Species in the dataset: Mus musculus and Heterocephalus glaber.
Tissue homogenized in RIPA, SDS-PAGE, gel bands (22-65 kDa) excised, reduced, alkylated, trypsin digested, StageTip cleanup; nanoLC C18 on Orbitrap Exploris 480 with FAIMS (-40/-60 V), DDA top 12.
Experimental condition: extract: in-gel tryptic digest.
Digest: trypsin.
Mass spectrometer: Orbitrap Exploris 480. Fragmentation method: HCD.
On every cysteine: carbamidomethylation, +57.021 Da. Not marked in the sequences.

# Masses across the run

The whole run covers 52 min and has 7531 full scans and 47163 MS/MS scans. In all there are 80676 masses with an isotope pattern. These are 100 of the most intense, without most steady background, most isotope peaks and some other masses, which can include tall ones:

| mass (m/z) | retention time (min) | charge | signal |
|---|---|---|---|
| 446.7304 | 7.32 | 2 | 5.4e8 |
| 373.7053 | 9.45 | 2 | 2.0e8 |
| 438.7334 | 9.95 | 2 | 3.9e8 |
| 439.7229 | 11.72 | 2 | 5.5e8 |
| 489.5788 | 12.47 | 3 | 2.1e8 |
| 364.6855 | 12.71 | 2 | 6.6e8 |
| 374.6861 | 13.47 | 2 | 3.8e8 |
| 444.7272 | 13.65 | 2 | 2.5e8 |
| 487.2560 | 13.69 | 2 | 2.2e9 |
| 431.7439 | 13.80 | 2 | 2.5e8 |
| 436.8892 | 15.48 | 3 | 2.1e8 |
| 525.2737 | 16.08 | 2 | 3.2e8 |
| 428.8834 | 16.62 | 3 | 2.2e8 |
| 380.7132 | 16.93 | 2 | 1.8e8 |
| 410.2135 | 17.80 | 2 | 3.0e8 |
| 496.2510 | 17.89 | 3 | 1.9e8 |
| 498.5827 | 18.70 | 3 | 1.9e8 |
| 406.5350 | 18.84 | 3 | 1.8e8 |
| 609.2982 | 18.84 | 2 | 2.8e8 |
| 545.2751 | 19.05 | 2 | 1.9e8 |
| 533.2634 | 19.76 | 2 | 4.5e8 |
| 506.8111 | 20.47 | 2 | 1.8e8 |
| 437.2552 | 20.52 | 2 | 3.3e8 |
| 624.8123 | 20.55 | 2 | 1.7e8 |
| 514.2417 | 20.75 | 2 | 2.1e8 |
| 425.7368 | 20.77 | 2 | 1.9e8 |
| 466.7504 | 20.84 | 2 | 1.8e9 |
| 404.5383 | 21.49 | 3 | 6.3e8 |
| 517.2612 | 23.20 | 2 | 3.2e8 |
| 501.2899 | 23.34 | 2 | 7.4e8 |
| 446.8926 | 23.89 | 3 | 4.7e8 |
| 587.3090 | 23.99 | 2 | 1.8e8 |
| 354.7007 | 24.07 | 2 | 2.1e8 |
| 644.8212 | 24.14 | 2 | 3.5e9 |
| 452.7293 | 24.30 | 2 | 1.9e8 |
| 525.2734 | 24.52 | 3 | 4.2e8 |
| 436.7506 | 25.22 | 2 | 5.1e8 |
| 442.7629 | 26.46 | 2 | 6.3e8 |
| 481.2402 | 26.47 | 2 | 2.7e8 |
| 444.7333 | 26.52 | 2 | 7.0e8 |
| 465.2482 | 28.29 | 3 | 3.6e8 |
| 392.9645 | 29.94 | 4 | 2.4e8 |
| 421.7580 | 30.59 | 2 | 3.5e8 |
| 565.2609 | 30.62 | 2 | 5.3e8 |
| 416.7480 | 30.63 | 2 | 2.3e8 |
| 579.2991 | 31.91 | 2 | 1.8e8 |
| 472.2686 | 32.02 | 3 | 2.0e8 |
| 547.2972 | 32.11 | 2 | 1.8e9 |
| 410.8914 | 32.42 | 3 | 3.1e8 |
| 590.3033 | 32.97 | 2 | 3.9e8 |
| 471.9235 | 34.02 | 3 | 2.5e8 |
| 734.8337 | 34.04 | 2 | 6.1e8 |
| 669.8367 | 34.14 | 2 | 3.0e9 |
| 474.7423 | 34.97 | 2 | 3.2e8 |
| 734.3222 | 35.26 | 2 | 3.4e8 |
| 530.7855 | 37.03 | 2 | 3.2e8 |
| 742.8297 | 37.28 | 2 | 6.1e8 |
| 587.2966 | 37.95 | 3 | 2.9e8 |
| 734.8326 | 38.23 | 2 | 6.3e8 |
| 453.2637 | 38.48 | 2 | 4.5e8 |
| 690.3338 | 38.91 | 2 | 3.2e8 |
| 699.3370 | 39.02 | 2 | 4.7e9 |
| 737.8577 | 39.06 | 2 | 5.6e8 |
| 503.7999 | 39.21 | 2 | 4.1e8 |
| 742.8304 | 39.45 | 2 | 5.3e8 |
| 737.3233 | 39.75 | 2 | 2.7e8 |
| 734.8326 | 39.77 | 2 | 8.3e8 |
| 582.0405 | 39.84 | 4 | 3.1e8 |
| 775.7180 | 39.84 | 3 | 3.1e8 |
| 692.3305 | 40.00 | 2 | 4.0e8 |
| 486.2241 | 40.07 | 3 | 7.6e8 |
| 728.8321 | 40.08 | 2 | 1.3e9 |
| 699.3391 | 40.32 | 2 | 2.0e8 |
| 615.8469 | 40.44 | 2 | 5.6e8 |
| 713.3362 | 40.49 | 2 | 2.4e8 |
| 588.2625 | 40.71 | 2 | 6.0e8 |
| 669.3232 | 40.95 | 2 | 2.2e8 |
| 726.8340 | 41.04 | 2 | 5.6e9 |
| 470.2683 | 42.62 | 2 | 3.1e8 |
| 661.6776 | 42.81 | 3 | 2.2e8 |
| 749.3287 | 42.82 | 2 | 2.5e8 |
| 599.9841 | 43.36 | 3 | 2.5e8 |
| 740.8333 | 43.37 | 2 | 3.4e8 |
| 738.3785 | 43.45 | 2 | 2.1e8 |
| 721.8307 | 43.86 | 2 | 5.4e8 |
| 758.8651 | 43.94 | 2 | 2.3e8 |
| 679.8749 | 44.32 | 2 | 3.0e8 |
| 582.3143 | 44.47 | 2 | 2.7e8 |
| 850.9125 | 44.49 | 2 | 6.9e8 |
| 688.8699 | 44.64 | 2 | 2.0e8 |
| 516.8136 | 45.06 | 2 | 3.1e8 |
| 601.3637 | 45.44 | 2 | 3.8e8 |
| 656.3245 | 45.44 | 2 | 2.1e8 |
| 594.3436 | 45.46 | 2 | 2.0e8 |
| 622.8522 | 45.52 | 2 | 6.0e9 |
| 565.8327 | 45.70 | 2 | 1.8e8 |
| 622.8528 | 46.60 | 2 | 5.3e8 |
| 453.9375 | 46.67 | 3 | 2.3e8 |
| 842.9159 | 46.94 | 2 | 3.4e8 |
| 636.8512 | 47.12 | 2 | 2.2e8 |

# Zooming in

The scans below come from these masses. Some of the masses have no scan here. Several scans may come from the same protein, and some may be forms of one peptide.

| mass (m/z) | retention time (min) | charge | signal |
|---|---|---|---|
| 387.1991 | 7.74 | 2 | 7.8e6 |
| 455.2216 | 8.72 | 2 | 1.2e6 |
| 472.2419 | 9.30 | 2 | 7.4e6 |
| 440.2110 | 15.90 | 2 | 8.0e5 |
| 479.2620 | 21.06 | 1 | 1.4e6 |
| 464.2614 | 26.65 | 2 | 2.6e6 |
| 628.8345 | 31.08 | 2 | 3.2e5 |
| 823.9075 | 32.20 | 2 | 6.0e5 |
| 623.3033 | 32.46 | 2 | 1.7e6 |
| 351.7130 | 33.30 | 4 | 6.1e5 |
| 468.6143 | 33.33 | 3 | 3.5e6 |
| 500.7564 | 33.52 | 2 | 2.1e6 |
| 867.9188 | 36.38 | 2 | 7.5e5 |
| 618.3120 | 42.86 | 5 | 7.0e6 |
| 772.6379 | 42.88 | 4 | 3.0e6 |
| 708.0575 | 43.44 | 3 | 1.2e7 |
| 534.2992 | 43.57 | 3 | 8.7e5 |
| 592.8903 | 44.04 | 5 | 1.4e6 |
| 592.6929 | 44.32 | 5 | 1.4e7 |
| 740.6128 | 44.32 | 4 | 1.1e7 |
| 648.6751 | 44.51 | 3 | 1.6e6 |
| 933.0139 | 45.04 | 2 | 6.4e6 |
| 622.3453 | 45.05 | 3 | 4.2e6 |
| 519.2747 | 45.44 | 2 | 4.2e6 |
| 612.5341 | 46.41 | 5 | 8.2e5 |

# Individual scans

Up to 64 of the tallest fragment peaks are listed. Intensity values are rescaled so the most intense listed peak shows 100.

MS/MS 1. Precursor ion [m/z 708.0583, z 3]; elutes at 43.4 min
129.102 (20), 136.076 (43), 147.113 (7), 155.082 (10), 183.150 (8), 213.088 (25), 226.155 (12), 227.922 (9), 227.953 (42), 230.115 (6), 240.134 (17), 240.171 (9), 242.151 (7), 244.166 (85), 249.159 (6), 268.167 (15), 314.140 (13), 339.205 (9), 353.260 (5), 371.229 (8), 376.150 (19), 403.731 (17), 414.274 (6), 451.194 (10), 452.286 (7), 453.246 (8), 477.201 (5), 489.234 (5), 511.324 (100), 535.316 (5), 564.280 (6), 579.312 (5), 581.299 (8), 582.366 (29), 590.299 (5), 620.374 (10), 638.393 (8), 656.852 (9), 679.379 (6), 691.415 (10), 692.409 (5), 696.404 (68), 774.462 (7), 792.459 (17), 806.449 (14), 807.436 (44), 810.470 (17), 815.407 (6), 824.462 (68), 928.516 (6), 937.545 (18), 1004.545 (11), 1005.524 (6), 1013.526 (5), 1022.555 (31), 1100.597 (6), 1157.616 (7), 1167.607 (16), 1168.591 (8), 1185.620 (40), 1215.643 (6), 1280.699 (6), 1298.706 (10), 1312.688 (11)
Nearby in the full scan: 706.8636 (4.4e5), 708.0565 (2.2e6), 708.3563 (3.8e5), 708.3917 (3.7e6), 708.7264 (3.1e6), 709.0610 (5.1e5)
Assigned peaks: y1 +K (147.113), y2 +P (244.166), y4 +GL (414.274), y5 +P (511.324), y6 +A (582.366), y7 +N (696.404), y8 +Q (824.462), y9 +I (937.545), y10 +Y (1100.597), y11 +D (1215.643), y12 +P (1312.688), y12++ (656.852), b3 +EKI (371.229), b6 +GPI (638.393), b8 +AT (810.470), b10 +PD (1022.555), b11 +Y (1185.620), b12 +I (1298.706), y1-H2O (129.102), y2-H2O (226.155), y7-NH3 (679.379), y8-NH3 (807.436), b2-H2O (240.134), b6-H2O (620.374), b7-H2O (691.415), b7-NH3 (692.409), b8-H2O (792.459), b10-H2O (1004.545), b10-NH3 (1005.524), b11-H2O (1167.607), b11-NH3 (1168.591), b12-H2O (1280.699), a11 (1157.616), internal GP (155.082), internal PD (213.088), internal IQ (242.151), internal IGP (268.167), internal GPIA (339.205), internal PDY (376.150), internal TPDY (477.201), internal PDYI (489.234), immonium Y (136.076)
Candidate: EKIGPIATPDYIQNAPGLPK
Confidence: confident, 99%
Source protein: Propionate--CoA ligase (GW7_21533, G5C6I6, Heterocephalus glaber)

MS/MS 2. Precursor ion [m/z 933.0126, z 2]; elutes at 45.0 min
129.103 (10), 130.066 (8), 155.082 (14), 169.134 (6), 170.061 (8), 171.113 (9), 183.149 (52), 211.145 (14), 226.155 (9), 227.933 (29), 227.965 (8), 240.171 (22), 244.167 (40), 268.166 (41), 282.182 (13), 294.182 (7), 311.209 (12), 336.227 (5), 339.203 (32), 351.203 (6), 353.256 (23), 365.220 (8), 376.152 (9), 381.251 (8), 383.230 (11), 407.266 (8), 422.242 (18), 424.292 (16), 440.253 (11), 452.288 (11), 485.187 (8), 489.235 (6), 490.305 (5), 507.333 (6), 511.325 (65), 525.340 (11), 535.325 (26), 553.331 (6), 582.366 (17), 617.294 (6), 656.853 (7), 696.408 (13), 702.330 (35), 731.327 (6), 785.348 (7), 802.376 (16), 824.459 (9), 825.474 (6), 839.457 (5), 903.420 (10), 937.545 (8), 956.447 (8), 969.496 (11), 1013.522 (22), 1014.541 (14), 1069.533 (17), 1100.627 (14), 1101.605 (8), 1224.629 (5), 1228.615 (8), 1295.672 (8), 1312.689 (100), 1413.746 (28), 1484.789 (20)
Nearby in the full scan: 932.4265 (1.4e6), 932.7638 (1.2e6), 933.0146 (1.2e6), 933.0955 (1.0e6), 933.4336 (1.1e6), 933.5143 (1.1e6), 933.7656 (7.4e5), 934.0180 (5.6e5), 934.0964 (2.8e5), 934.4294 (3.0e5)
Relative to scan 1, this peptide measures about 257.14 Da lighter. Recurring here: that scan's y2, y5, y6, y7, y8, y9, y12 and y12++. Moved by the same mass: scan 1's b6 to 381.251 (b4 here), b8 to 553.331 (b6 here).
Assigned peaks: y2 +PK (244.167), y5 +PGL (511.325), y6 +A (582.366), y7 +N (696.408), y8 +Q (824.459), y9 +I (937.545), y10 +Y (1100.627), y12 +PD (1312.689), y12++ (656.853), y13 +T (1413.746), y14 +A (1484.789), b2 +IG (171.113), b3 +P (268.166), b4 +I (381.251), b5 +A (452.288), b6 +T (553.331), y1-H2O (129.103), y2-H2O (226.155), y12-NH3 (1295.672), y16-NH3++ (839.457), b6-H2O (535.325), a3 (240.171), a4 (353.256), a5 (424.292), a6 (525.340), internal GP (155.082), internal PI-CO (183.149), internal PI (211.145), internal PIA (282.182), internal GPIA (339.203), internal PGLP (365.220), internal PDY (376.152), internal PIAT (383.230), internal PDYI (489.235), internal PDYIQ (617.294)
Candidate: IGPIATPDYIQNAPGLPK
Confidence: confident, 99%
Source protein: Propionate--CoA ligase (GW7_21533, G5C6I6, Heterocephalus glaber)

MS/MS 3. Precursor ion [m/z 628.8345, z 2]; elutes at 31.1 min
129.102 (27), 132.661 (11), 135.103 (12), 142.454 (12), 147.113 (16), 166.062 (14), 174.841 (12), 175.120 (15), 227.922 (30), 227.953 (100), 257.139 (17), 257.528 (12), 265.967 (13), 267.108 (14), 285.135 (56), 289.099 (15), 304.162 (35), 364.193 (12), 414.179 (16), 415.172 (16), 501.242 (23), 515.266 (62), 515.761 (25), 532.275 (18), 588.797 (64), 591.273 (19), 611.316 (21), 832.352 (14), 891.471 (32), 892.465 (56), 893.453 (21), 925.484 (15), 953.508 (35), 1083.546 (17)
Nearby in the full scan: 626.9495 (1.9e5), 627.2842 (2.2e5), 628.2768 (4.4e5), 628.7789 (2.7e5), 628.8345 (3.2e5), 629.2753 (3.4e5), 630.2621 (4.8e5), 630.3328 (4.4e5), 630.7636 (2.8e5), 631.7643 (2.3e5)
Assigned peaks: no ion series assigned
Candidate: no peptide assigned

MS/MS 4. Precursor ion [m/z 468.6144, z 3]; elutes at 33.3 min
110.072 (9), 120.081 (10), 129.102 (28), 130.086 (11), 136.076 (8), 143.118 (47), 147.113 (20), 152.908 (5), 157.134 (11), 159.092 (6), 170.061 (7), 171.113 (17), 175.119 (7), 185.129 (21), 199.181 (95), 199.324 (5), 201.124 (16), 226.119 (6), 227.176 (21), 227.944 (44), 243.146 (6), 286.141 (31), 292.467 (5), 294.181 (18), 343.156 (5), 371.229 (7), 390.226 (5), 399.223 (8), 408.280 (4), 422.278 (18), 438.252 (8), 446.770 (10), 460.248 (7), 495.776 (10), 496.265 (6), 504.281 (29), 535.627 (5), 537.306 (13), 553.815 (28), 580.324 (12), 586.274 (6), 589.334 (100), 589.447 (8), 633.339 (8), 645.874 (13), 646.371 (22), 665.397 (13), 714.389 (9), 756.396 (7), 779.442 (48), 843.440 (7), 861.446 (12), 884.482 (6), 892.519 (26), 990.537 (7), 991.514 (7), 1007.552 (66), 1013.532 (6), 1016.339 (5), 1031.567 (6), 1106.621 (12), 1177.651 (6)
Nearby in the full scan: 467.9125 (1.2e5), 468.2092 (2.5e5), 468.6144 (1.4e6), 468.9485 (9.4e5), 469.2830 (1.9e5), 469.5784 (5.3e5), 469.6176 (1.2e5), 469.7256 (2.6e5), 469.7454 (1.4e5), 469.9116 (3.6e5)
Assigned peaks: y1 +K (147.113), y2 +F (294.181), y3 +K (422.278), y4 +D (537.306), y5 +K (665.397), y6 +N (779.442), y6++ (390.226), y7 +I (892.519), y7++ (446.770), y8 +D (1007.552), y8++ (504.281), y9 +V (1106.621), y9++ (553.815), y10 +A (1177.651), y10++ (589.334), y11++ +I (645.874), b2 +II (227.176), y1-H2O (129.102), y1-NH3 (130.086), y7-NH3++ (438.252), y8-NH3 (990.537), y10-H2O++ (580.324), a2 (199.181), internal AV-CO (143.118), internal IA-CO (157.134), internal AV (171.113), internal IA (185.129), internal NK (243.146), internal AVD (286.141), internal IAVD (399.223), immonium F (120.081)
Candidate: IIAVDINKDKFK
Confidence: confident, 99%
Source protein: Alcohol dehydrogenase 1 (GW7_08459, G5AVQ9, Heterocephalus glaber)

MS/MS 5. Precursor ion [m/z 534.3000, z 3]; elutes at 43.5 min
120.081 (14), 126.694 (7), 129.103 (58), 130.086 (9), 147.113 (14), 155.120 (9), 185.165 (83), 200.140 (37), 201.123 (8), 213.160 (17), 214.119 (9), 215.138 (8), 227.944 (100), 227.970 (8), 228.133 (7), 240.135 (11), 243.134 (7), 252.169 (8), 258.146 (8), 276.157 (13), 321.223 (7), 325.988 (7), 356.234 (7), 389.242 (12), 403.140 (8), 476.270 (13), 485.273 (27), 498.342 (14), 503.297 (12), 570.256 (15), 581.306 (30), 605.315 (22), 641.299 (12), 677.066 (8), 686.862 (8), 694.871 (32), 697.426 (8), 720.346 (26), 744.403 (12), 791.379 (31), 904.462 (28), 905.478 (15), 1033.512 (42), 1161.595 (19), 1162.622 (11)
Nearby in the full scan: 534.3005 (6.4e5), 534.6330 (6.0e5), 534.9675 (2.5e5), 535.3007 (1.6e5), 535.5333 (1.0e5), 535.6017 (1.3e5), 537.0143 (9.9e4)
Assigned peaks: y1 +K (147.113), y2 +E (276.157), y3 +L (389.242), y4 +S (476.270), y5 +E (605.315), y6 +D (720.346), y7 +A (791.379), y8 +L (904.462), y9 +E (1033.512), y10 +K (1161.595), y10++ (581.306), y12++ +NL (694.871), y13++ +V (744.403), b2 +LV (213.160), b6 (697.426), y1-H2O (129.103), y1-NH3 (130.086), y2-H2O (258.146), a2 (185.165), internal NL-CO (200.140), internal SL (201.123), internal VN (214.119), internal EL-CO (215.138), internal NL (228.133), internal EL (243.134), internal NLKE (485.273)
Candidate: LVNLKELADESLEK
Confidence: confident, 99%
Source protein: Propionate--CoA ligase (GW7_21533, G5C6I6, Heterocephalus glaber)

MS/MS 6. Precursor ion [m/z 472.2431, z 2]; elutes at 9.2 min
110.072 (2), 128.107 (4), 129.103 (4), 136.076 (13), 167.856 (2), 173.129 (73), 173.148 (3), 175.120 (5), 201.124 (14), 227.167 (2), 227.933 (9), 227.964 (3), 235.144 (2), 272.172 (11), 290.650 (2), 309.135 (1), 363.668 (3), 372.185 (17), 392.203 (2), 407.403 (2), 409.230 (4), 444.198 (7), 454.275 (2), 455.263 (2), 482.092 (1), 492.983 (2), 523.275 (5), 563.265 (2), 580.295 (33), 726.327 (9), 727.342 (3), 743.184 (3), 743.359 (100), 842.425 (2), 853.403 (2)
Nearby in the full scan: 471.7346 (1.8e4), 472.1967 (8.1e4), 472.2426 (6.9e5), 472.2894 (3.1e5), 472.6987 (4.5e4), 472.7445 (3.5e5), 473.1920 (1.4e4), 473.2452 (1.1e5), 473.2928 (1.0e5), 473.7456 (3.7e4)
Assigned peaks: y1 +R (175.120), y2 +P (272.172), y3 +H (409.230), y4 +N (523.275), y5 +G (580.295), y5++ (290.650), y6 +Y (743.359), y6++ (372.185), y7 +V (842.425), b2 +TV (201.124), y3-NH3 (392.203), y5-NH3 (563.265), y6-NH3 (726.327), y6-NH3++ (363.668), a2 (173.129), immonium H (110.072), immonium Y (136.076)
Candidate: TVYGNHPR
Confidence: confident, 99%
Source protein: Propionate--CoA ligase (GW7_21533, G5C6I6, Heterocephalus glaber)

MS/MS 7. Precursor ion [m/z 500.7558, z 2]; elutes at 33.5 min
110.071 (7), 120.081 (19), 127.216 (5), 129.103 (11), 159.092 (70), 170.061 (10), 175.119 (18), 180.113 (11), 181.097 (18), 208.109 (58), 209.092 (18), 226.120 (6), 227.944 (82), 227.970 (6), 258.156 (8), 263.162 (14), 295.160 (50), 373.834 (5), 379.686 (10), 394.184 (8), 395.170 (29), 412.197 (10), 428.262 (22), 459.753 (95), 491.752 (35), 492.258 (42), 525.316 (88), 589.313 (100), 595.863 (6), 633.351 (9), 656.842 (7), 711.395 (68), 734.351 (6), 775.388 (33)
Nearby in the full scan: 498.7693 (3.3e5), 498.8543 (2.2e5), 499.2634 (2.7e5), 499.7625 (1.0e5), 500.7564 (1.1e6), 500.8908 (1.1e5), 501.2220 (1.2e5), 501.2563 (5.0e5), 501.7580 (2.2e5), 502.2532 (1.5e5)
Assigned peaks: y1 +R (175.119), y4 +GIM(+15.99) (492.258), y5 +P (589.313), y5++ (295.160), y6 +W (775.388), b2 +QP (226.120), b3 +W (412.197), y2-CH4SO (258.156), y4-CH4SO (428.262), y5-CH4SO (525.316), y5-CH4SO++ (263.162), y6-CH4SO (711.395), y6-NH3++ (379.686), b2-H2O (208.109), b2-NH3 (209.092), b3-H2O (394.184), b3-NH3 (395.170), prec-H2O++ (491.752), immonium W (159.092)
Candidate: QPWPGIM(+15.99)R
Confidence: confident, 98%
Source protein: Propionate--CoA ligase (GW7_21533, G5C6I6, Heterocephalus glaber)

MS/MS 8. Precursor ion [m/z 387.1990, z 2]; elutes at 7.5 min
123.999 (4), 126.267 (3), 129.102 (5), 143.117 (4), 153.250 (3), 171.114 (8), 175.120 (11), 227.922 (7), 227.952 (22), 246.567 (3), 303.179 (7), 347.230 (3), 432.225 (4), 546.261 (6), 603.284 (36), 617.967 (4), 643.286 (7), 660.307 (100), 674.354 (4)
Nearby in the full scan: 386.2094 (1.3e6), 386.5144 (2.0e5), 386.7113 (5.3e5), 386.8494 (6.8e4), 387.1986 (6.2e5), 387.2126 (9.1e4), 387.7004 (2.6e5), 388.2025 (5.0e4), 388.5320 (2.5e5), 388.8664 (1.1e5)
Assigned peaks: y1 +R (175.120), y3 +GA (303.179), y5 +DQ (546.261), y6 +G (603.284), y7 +G (660.307), b2 +LG (171.114), y7-NH3 (643.286), a2 (143.117)
Candidate: LGGDQGAR
Confidence: confident, 99%
Source protein: Uncharacterized protein C4orf50 homolog (CUNH4orf50, A0AAX6T244, Heterocephalus glaber)

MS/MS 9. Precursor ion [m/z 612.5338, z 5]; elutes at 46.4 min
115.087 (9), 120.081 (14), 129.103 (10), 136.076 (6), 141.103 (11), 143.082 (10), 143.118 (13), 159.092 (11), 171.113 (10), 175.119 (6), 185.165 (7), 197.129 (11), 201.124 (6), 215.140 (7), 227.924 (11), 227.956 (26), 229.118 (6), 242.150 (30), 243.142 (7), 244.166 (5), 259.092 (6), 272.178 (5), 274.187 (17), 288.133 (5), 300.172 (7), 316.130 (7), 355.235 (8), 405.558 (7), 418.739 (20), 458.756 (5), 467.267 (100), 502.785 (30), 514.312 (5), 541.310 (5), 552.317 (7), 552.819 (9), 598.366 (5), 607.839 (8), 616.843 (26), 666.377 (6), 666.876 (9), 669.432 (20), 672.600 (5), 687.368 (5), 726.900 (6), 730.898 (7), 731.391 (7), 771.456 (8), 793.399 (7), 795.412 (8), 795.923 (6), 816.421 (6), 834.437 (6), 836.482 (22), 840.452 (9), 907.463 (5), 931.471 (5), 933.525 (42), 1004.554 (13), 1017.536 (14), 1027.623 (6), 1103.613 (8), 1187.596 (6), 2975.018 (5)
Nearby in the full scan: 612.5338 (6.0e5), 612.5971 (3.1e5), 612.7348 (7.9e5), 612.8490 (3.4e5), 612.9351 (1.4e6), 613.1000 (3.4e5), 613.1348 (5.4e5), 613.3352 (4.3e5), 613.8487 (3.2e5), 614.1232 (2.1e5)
Assigned peaks: y1 +R (175.119), y2 +V (274.187), y7 (836.482), y7++ (418.739), y8 +P (933.525), y8++ (467.267), y9 +A (1004.554), y9++ (502.785), y10 +V (1103.613), y10++ (552.317), y11++ +E (616.843), y12++ +V (666.377), y13++ +E (730.898), y14++ +E (795.412), y18++ (1017.536), b2 +AA (143.082), b3 +V (242.150), b4 +L (355.235), b5 +W (541.310), b23+++ (840.452), y8-NH3++ (458.756), y11-H2O++ (607.839), b10-H2O++ (552.819), b13-NH3++ (726.900), a2 (115.087), internal AV-CO (143.118), internal AV (171.113), internal SI (201.124), internal EV (229.118), internal EE (259.092), internal LW-CO (272.178), internal WE-CO (288.133), internal LW (300.172), internal WE (316.130), immonium F (120.081), immonium W (159.092), y12++ iso1 (666.876)
Candidate: AAVLWEINKPFSIEEVEVAPPKAHEVR
Confidence: confident, 99%
Source protein: Alcohol dehydrogenase 1 (GW7_08459, G5AVQ9, Heterocephalus glaber)

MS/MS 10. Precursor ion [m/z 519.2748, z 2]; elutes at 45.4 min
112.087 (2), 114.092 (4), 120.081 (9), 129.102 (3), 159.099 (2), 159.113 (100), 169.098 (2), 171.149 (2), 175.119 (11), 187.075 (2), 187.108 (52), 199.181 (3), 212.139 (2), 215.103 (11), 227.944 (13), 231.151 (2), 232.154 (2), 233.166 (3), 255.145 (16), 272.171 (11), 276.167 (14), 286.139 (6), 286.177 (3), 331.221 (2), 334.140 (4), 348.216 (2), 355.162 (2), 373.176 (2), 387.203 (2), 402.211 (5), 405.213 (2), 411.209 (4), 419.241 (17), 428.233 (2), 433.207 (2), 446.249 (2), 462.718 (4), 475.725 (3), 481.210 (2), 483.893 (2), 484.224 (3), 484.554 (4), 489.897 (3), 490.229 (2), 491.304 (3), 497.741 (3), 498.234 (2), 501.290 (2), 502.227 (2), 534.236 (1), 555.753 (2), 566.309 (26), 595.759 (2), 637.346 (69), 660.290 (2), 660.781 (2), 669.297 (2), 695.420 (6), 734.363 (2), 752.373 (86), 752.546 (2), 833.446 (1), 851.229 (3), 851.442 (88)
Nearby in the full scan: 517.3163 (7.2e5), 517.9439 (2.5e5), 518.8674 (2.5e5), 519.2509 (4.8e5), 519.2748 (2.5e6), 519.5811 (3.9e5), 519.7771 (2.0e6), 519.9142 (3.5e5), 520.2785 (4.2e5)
Assigned peaks: y1 +R (175.119), y2 +P (272.171), y3 +F (419.241), y4 +F (566.309), y5 +A (637.346), y6 +D (752.373), y7 +V (851.442), b2 +SV (187.108), b3 +V (286.177), y2-NH3 (255.145), y3-NH3 (402.211), y6-H2O (734.363), b2-H2O (169.098), a2 (159.113), internal VD (215.103), internal VDA (286.139), internal DAF (334.140), internal VDAF (433.207), internal DAFF (481.210), immonium R-NH3 (112.087), immonium F (120.081)
Candidate: SVVDAFFPR
Confidence: confident, 99%
Source protein: StAR-related lipid transfer protein 5 (STARD5, A0A0N8ET47, Heterocephalus glaber)

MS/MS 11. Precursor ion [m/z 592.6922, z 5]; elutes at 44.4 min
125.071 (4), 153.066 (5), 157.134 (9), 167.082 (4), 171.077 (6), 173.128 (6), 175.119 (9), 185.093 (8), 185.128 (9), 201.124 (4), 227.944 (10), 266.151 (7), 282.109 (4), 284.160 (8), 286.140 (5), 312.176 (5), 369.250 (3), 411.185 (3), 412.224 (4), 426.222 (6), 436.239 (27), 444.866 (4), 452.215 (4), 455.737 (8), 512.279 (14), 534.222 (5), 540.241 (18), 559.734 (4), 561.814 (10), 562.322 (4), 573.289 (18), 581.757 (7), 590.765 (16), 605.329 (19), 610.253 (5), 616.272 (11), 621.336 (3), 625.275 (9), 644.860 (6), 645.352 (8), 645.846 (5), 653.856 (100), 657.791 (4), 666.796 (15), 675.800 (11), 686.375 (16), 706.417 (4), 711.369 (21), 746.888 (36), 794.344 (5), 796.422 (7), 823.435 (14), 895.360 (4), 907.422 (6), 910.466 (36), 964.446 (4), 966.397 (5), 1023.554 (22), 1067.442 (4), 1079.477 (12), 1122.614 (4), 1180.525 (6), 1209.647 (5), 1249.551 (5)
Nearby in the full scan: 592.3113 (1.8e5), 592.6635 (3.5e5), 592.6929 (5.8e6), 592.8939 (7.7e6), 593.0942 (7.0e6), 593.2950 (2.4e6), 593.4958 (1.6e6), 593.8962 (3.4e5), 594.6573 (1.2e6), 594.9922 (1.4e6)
Assigned peaks: y1 +R (175.119), y2 +H (312.176), y3 +N (426.222), y4 +F (573.289), y5 +L (686.375), y6 +H (823.435), y6++ (412.224), y7 +S (910.466), y7++ (455.737), y8 +I (1023.554), y8++ (512.279), y9 +V (1122.614), y9++ (561.814), y10 +S (1209.647), y10++ (605.329), y11++ +P (653.856), y11+++ (436.239), y12++ +D (711.369), y13++ +A (746.888), y14++ +V (796.422), b2 +IA (185.128), b7 (794.344), b8 +L (907.422), b9 +G (964.446), b10 +D (1079.477), b10++ (540.241), b11 +T (1180.525), b11++ (590.765), b11-H2O++ (581.757), b12-H2O (1249.551), b12-H2O++ (625.275), b13-H2O++ (675.800), a2 (157.134), internal PS-H2O (167.082), internal TV-CO (173.128), internal PS (185.093), internal TV (201.124), internal PSV-H2O (266.151), internal PSV (284.160), internal DLG (286.140), internal PSVISH (621.336)
Candidate: IAQNDHDLGDTSTVADPSVISHLFNHR
Confidence: confident, 99%
Source protein: Propionate--CoA ligase (GW7_21533, G5C6I6, Heterocephalus glaber)

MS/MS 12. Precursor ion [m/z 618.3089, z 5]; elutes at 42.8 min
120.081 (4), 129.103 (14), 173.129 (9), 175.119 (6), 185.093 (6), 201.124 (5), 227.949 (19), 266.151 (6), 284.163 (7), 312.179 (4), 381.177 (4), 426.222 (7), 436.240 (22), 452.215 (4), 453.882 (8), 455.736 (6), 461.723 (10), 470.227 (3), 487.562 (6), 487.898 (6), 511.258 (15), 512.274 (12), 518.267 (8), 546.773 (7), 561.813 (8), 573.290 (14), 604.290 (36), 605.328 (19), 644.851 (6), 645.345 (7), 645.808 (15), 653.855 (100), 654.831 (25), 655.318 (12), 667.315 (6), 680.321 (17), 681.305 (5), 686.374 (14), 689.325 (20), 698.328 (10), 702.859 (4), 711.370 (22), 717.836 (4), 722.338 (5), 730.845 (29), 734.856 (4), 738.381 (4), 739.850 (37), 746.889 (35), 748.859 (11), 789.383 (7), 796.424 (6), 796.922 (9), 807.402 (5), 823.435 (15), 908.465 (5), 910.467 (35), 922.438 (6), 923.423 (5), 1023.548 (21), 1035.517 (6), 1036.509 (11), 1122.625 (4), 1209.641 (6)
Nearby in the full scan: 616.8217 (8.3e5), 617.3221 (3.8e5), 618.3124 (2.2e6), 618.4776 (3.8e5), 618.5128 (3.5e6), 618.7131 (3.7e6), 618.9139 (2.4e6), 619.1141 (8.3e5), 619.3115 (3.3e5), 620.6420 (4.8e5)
Compared with scan 11, this peptide measures about 128.08 Da heavier. The peaks in common include that scan's y9++, y10, y10++, y11++, y11+++, y12++, y13++ and y14++. Moved by the same mass, divided by the ion's charge: that scan's b7 to 922.438 (b8 here), b8 to 1035.517 (b9 here), b10++ to 604.290 (b11++ here).
Assigned peaks: y1 +R (175.119), y2 +H (312.179), y3 +N (426.222), y4 +F (573.290), y5 +L (686.374), y6 +H (823.435), y7 +S (910.467), y7++ (455.736), y8 +I (1023.548), y8++ (512.274), y9 +V (1122.625), y9++ (561.813), y10 +S (1209.641), y10++ (605.328), y11++ +P (653.855), y11+++ (436.240), y12++ +D (711.370), y13++ +A (746.889), y14++ +V (796.424), b8 (922.438), b8++ (461.723), b9 +L (1035.517), b9++ (518.267), b10++ +G (546.773), b11++ +D (604.290), b13++ +TS (698.328), b14++ +T (748.859), y11-H2O++ (644.851), y11-NH3++ (645.345), y12-NH3++ (702.859), y13-NH3++ (738.381), b12-H2O++ (645.808), b13-H2O++ (689.325), b14-H2O++ (739.850), b15-H2O++ (789.383), internal TV-CO (173.129), internal PS (185.093), internal TV (201.124), internal PSV-H2O (266.151), internal PSV (284.163), immonium F (120.081), y14++ iso1 (796.922)
Candidate: KIAQNDHDLGDTSTVADPSVISHLFNHR
Confidence: confident, 99%
Source protein: Propionate--CoA ligase (GW7_21533, G5C6I6, Heterocephalus glaber)

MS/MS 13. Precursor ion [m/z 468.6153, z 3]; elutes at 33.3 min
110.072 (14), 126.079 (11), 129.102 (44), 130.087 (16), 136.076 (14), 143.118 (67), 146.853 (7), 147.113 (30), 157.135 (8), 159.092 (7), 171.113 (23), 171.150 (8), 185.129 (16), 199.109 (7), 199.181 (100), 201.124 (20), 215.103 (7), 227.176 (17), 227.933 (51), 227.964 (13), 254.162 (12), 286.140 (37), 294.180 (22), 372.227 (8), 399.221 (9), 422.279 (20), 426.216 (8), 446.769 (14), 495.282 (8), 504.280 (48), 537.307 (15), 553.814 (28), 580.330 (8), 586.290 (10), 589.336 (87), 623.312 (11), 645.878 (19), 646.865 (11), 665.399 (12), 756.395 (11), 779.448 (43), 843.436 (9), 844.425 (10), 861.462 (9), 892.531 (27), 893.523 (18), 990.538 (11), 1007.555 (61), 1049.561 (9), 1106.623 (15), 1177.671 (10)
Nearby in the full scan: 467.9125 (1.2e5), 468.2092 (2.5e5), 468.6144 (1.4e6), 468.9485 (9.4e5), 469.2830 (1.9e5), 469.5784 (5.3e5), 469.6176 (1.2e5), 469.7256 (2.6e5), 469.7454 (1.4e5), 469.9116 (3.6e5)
Same precursor as scan 4 and at about the same time. Shared peaks include that scan's y7++, y8, y8++, y9, y9++, y10, y10++ and y11++.
Assigned peaks: y1 +K (147.113), y2 +F (294.180), y3 +K (422.279), y4 +D (537.307), y5 +K (665.399), y6 +N (779.448), y7 +I (892.531), y7++ (446.769), y8 +D (1007.555), y8++ (504.280), y9 +V (1106.623), y9++ (553.814), y10 +A (1177.671), y10++ (589.336), y11++ +I (645.878), b2 +II (227.176), y1-H2O (129.102), y1-NH3 (130.087), y8-NH3 (990.538), y8-H2O++ (495.282), y10-H2O++ (580.330), a2 (199.181), internal AV-CO (143.118), internal IA-CO (157.135), internal AV (171.113), internal IA (185.129), internal VD (215.103), internal AVD (286.140), internal KDK (372.227)
Candidate: IIAVDINKDKFK
Confidence: confident, 99%
Source protein: Alcohol dehydrogenase 1 (GW7_08459, G5AVQ9, Heterocephalus glaber)

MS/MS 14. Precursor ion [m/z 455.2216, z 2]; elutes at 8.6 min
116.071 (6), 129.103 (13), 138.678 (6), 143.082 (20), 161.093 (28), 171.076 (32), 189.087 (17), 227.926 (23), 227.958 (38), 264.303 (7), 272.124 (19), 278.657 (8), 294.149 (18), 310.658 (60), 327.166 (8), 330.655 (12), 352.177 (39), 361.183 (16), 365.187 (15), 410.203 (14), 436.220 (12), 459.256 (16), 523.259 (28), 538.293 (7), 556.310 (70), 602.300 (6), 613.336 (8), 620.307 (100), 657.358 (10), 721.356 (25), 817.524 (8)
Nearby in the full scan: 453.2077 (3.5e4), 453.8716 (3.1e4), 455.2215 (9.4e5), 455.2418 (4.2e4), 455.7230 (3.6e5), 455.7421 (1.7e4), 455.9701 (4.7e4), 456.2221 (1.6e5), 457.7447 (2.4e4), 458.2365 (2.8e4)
Assigned peaks: y2 +M(+15.99)K (294.149), y3 +A (365.187), y4 +A (436.220), y5 +S (523.259), y6 +P (620.307), y6++ (310.658), y7 +T (721.356), y7++ (361.183), b2 +TS (189.087), y1-H2O (129.103), y5-CH4SO (459.256), y6-CH4SO (556.310), y6-H2O (602.300), y6-CH4SO++ (278.657), y7-CH4SO (657.358), y7-H2O++ (352.177), b2-H2O (171.076), b3-H2O (272.124), a2 (161.093), internal AA (143.082), internal PSAA (327.166)
Candidate: TSTPSAAM(+15.99)K
Confidence: confident, 99%
Source protein: StAR-related lipid transfer protein 5 (STARD5, A0A0N8ET47, Heterocephalus glaber)

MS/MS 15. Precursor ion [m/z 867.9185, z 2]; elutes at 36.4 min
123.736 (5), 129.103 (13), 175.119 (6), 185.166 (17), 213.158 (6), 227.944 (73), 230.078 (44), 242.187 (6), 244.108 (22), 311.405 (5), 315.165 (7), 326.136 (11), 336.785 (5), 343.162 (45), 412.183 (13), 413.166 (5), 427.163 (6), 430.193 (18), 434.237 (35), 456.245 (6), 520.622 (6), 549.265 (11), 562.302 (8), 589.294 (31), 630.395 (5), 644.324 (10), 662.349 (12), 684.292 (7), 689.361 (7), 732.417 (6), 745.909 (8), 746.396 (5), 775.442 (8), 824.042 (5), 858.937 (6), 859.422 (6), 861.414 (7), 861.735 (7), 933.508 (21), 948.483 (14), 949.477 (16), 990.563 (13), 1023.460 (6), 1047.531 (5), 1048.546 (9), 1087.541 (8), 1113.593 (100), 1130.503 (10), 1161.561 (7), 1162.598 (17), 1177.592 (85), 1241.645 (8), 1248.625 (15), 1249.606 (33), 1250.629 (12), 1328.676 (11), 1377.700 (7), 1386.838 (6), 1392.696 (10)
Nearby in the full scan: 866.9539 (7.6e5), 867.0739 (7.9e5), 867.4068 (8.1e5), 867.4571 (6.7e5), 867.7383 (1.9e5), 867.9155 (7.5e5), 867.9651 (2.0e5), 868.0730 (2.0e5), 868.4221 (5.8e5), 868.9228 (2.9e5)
Assigned peaks: y1 +R (175.119), y4 +GTT (434.237), y5 +D (549.265), y6 +L (662.349), y7 +L (775.442), y9 +GT (933.508), y11 +PM(+15.99) (1177.592), y11++ (589.294), y13 +SQ (1392.696), b2 +ND (230.078), b3 +L (343.162), b4 +S (430.193), y11-CH4SO (1113.593), y12-CH4SO (1241.645), y13-CH4SO (1328.676), b3-NH3 (326.136), b4-H2O (412.183), b4-NH3 (413.166), a3 (315.165), prec-NH3++ (859.422)
Candidate: NDLSQPM(+15.99)GTLLDGTTR
Confidence: confident, 99%
Source protein: Alcohol dehydrogenase 1 (GW7_08459, G5AVQ9, Heterocephalus glaber)

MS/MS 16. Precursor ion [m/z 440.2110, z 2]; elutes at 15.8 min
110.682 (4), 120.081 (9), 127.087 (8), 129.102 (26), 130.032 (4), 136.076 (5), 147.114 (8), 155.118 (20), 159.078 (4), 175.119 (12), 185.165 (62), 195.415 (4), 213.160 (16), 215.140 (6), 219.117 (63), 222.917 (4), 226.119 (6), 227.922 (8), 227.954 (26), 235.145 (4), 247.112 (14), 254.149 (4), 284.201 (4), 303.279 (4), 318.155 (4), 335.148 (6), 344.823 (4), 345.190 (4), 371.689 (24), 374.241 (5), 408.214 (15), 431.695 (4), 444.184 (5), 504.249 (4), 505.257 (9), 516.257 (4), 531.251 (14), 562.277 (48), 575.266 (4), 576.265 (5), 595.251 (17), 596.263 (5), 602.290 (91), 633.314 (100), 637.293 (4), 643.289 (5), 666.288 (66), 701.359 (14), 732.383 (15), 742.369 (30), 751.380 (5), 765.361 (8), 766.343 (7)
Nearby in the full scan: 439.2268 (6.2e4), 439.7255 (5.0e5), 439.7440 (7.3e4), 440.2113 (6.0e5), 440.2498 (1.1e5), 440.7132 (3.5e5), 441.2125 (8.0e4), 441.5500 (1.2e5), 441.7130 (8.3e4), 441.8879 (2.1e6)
Assigned peaks: y1 +R (175.119), y2 +C (335.148), y4 +GI (505.257), y5 +G (562.277), y6 +A (633.314), y7 +V (732.383), b2 +M(+15.99)V (247.112), b3-CH4SO (254.149), a2 (219.117), prec-CH4SO++ (408.214), prec-NH3++ (431.695)
Candidate: M(+15.99)VAGGICR
Confidence: fairly confident, 85%
Competing matches: none of these (doubtful, 15%)
Source protein: Alcohol dehydrogenase 1 (GW7_08459, G5AVQ9, Heterocephalus glaber)

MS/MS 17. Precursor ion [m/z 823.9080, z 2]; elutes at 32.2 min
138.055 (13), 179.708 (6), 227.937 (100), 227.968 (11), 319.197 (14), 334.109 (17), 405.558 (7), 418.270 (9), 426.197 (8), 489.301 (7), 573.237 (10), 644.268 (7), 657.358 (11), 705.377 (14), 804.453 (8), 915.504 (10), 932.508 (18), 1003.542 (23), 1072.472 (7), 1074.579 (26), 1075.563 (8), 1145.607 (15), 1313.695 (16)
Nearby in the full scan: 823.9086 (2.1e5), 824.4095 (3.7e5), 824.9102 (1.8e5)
Assigned peaks: y3 +ATK (319.197), y4 +V (418.270), y5 +A (489.301), y7 +SE (705.377), y8 +V (804.453), y9 +Q (932.508), y10 +A (1003.542), y11 +A (1074.579), y12 +A (1145.607), y14 +PA (1313.695), y14++ (657.358), b3 +AM(+15.99)D (334.109), b6 +PAA (573.237), b7 +A (644.268)
Candidate: AM(+15.99)DPAAAAQVSEAVATK
Confidence: confident, 99%
Source protein: StAR-related lipid transfer protein 5 (STARD5, A0A0N8ET47, Heterocephalus glaber)

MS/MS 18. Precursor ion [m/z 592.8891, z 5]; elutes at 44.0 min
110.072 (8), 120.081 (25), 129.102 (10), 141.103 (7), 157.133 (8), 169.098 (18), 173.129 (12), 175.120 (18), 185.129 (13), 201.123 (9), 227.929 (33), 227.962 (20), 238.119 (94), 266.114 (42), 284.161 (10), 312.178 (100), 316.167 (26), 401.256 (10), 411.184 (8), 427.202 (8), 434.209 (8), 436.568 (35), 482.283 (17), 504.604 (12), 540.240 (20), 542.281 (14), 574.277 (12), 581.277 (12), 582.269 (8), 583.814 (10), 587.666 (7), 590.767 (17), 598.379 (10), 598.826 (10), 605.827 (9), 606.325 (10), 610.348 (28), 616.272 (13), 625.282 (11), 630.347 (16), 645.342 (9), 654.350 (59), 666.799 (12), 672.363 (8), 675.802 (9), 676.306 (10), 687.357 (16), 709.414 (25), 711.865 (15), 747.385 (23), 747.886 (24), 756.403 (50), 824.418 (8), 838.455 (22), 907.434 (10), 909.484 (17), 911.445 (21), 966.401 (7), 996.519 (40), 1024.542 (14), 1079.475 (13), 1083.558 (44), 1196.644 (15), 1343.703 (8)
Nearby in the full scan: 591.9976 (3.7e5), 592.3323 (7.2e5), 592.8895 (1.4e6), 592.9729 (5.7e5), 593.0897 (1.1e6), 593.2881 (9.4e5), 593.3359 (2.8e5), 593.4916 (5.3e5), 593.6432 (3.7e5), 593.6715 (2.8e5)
Against scan 11, the neutral mass is about 0.98 Da heavier. Shared peaks include scan 11's b2, b8, b10, b10++, b11++, y1 and y2. Shifted by that mass: that scan's y3 to 427.202, y4 to 574.277, y5 to 687.357, y6 to 824.418, y7 to 911.445.
Assigned peaks: y1 +R (175.120), y2 +H (312.178), y3 +N(+0.98) (427.202), y4 +F (574.277), y5 +L (687.357), y6 +H (824.418), y7 +S (911.445), y8 +I (1024.542), y10++ +SV (605.827), y11++ +P (654.350), y11+++ (436.568), y12++ +D (711.865), y13++ +A (747.385), b2 +IA (185.129), b8 (907.434), b10 +GD (1079.475), b10++ (540.240), b11++ +T (590.767), y11-H2O++ (645.342), b12-H2O++ (625.282), b13-H2O++ (675.802), a2 (157.133), internal PSV (284.161), immonium H (110.072), immonium F (120.081), y10++ iso1 (606.325), b13-H2O++ iso1 (676.306), y13++ iso1 (747.886)
Candidate: IAQNDHDLGDTSTVADPSVISHLFN(+0.98)HR
Confidence: confident, 99%
Source protein: Propionate--CoA ligase (GW7_21533, G5C6I6, Heterocephalus glaber)

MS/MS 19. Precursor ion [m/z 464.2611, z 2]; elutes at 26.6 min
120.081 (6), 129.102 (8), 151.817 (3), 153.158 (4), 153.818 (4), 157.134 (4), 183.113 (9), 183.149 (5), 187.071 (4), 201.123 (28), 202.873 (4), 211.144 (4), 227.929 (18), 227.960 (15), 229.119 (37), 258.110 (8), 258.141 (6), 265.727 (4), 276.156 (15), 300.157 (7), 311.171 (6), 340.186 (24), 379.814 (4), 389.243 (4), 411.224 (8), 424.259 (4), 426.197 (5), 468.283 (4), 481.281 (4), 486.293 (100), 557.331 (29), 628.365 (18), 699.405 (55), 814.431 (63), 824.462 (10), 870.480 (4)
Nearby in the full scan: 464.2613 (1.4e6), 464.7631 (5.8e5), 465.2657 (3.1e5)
Assigned peaks: y2 +EK (276.156), y3 +L (389.243), y4 +P (486.293), y5 +A (557.331), y6 +A (628.365), y7 +A (699.405), y8 +D (814.431), b2 +ID (229.119), b3 +A (300.157), y1-H2O (129.102), y4-H2O (468.283), a2 (201.123), internal PL-CO (183.149), internal DA (187.071), internal PL (211.144), internal DAA (258.110), internal AAAP (311.171), internal PLE (340.186), internal APLE (411.224)
Candidate: IDAAAPLEK
Confidence: confident, 99%
Source protein: Alcohol dehydrogenase 1 (GW7_08459, G5AVQ9, Heterocephalus glaber)

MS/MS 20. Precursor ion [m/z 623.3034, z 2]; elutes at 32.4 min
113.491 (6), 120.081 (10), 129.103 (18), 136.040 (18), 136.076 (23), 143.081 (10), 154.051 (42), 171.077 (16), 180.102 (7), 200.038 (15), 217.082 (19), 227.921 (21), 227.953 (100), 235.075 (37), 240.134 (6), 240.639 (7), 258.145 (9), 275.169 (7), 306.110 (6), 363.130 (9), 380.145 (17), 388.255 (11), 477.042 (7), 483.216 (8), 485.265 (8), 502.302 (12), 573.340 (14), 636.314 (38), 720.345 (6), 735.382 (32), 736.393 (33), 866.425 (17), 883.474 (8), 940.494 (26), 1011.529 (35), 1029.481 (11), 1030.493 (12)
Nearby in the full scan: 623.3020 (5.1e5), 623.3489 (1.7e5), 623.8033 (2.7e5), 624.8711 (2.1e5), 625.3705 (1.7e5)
Assigned peaks: y2 +QK (275.169), y3 +L (388.255), y4 +N (502.302), y5 +A (573.340), y6 +Y (736.393), y7 +F (883.474), y8 +G (940.494), y9 +A (1011.529), b2 +SM(+15.99) (235.075), b3 +A (306.110), b4 +G (363.130), y1-H2O (129.103), y2-NH3 (258.145), y4-NH3 (485.265), y7-NH3 (866.425), b2-CH4SO (171.077), immonium F (120.081), immonium Y (136.076)
Candidate: SM(+15.99)AGFYANLQK
Confidence: confident, 99%
Source protein: StAR-related lipid transfer protein 5 (STARD5, A0A0N8ET47, Heterocephalus glaber)

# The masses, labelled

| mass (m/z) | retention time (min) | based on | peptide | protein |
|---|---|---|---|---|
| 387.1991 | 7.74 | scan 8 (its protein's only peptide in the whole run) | LGGDQGAR | CUNH4orf50 (rests on one peptide) |
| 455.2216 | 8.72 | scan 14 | TSTPSAAM(+15.99)K | STARD5 |
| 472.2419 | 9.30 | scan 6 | TVYGNHPR | Propionate--CoA ligase (G5C6I6) |
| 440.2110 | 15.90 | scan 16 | M(+15.99)VAGGICR | Alcohol dehydrogenase 1 (G5AVQ9) |
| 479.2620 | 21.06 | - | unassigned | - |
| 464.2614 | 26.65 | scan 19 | IDAAAPLEK | Alcohol dehydrogenase 1 (G5AVQ9) |
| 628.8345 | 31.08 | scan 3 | unassigned | - |
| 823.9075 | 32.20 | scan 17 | AM(+15.99)DPAAAAQVSEAVATK | STARD5 |
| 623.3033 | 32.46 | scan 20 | SM(+15.99)AGFYANLQK | STARD5 |
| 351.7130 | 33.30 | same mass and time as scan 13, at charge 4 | IIAVDINKDKFK | Alcohol dehydrogenase 1 (G5AVQ9) |
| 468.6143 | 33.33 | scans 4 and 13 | IIAVDINKDKFK | Alcohol dehydrogenase 1 (G5AVQ9) |
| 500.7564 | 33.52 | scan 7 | QPWPGIM(+15.99)R | Propionate--CoA ligase (G5C6I6) |
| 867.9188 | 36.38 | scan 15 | NDLSQPM(+15.99)GTLLDGTTR | Alcohol dehydrogenase 1 (G5AVQ9) |
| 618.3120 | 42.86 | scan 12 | KIAQNDHDLGDTSTVADPSVISHLFNHR | Propionate--CoA ligase (G5C6I6) |
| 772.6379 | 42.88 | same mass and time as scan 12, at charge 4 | KIAQNDHDLGDTSTVADPSVISHLFNHR | Propionate--CoA ligase (G5C6I6) |
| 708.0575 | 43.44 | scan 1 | EKIGPIATPDYIQNAPGLPK | Propionate--CoA ligase (G5C6I6) |
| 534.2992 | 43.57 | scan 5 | LVNLKELADESLEK | Propionate--CoA ligase (G5C6I6) |
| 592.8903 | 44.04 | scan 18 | IAQNDHDLGDTSTVADPSVISHLFN(+0.98)HR | Propionate--CoA ligase (G5C6I6) |
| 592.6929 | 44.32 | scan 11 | IAQNDHDLGDTSTVADPSVISHLFNHR | Propionate--CoA ligase (G5C6I6) |
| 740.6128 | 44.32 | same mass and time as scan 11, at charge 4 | IAQNDHDLGDTSTVADPSVISHLFNHR | Propionate--CoA ligase (G5C6I6) |
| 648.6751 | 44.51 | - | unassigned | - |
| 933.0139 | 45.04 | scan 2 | IGPIATPDYIQNAPGLPK | Propionate--CoA ligase (G5C6I6) |
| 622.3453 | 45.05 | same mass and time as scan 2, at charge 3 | IGPIATPDYIQNAPGLPK | Propionate--CoA ligase (G5C6I6) |
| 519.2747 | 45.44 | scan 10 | SVVDAFFPR | STARD5 |
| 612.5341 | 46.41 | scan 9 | AAVLWEINKPFSIEEVEVAPPKAHEVR | Alcohol dehydrogenase 1 (G5AVQ9) |

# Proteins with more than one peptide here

- Scans 1, 2, 5, 6, 7, 11, 12 and 18: 7 peptides of Propionate--CoA ligase (GW7_21533, G5C6I6, Heterocephalus glaber). These scans cover residues 223-236, 535-550, 652-671 and 684-711 of its 715 residues.
- Scans 4, 9, 13, 15, 16 and 19: 5 peptides of Alcohol dehydrogenase 1 (GW7_08459, G5AVQ9, Heterocephalus glaber). These scans cover residues 12-38, 41-48, 115-130, 161-169 and 220-231 of its 290 residues.
- Scans 10, 14, 17 and 20: 4 peptides of StAR-related lipid transfer protein 5 (STARD5, A0A0N8ET47, Heterocephalus glaber). These scans cover residues 5-21, 106-114 and 192-211 of its 218 residues.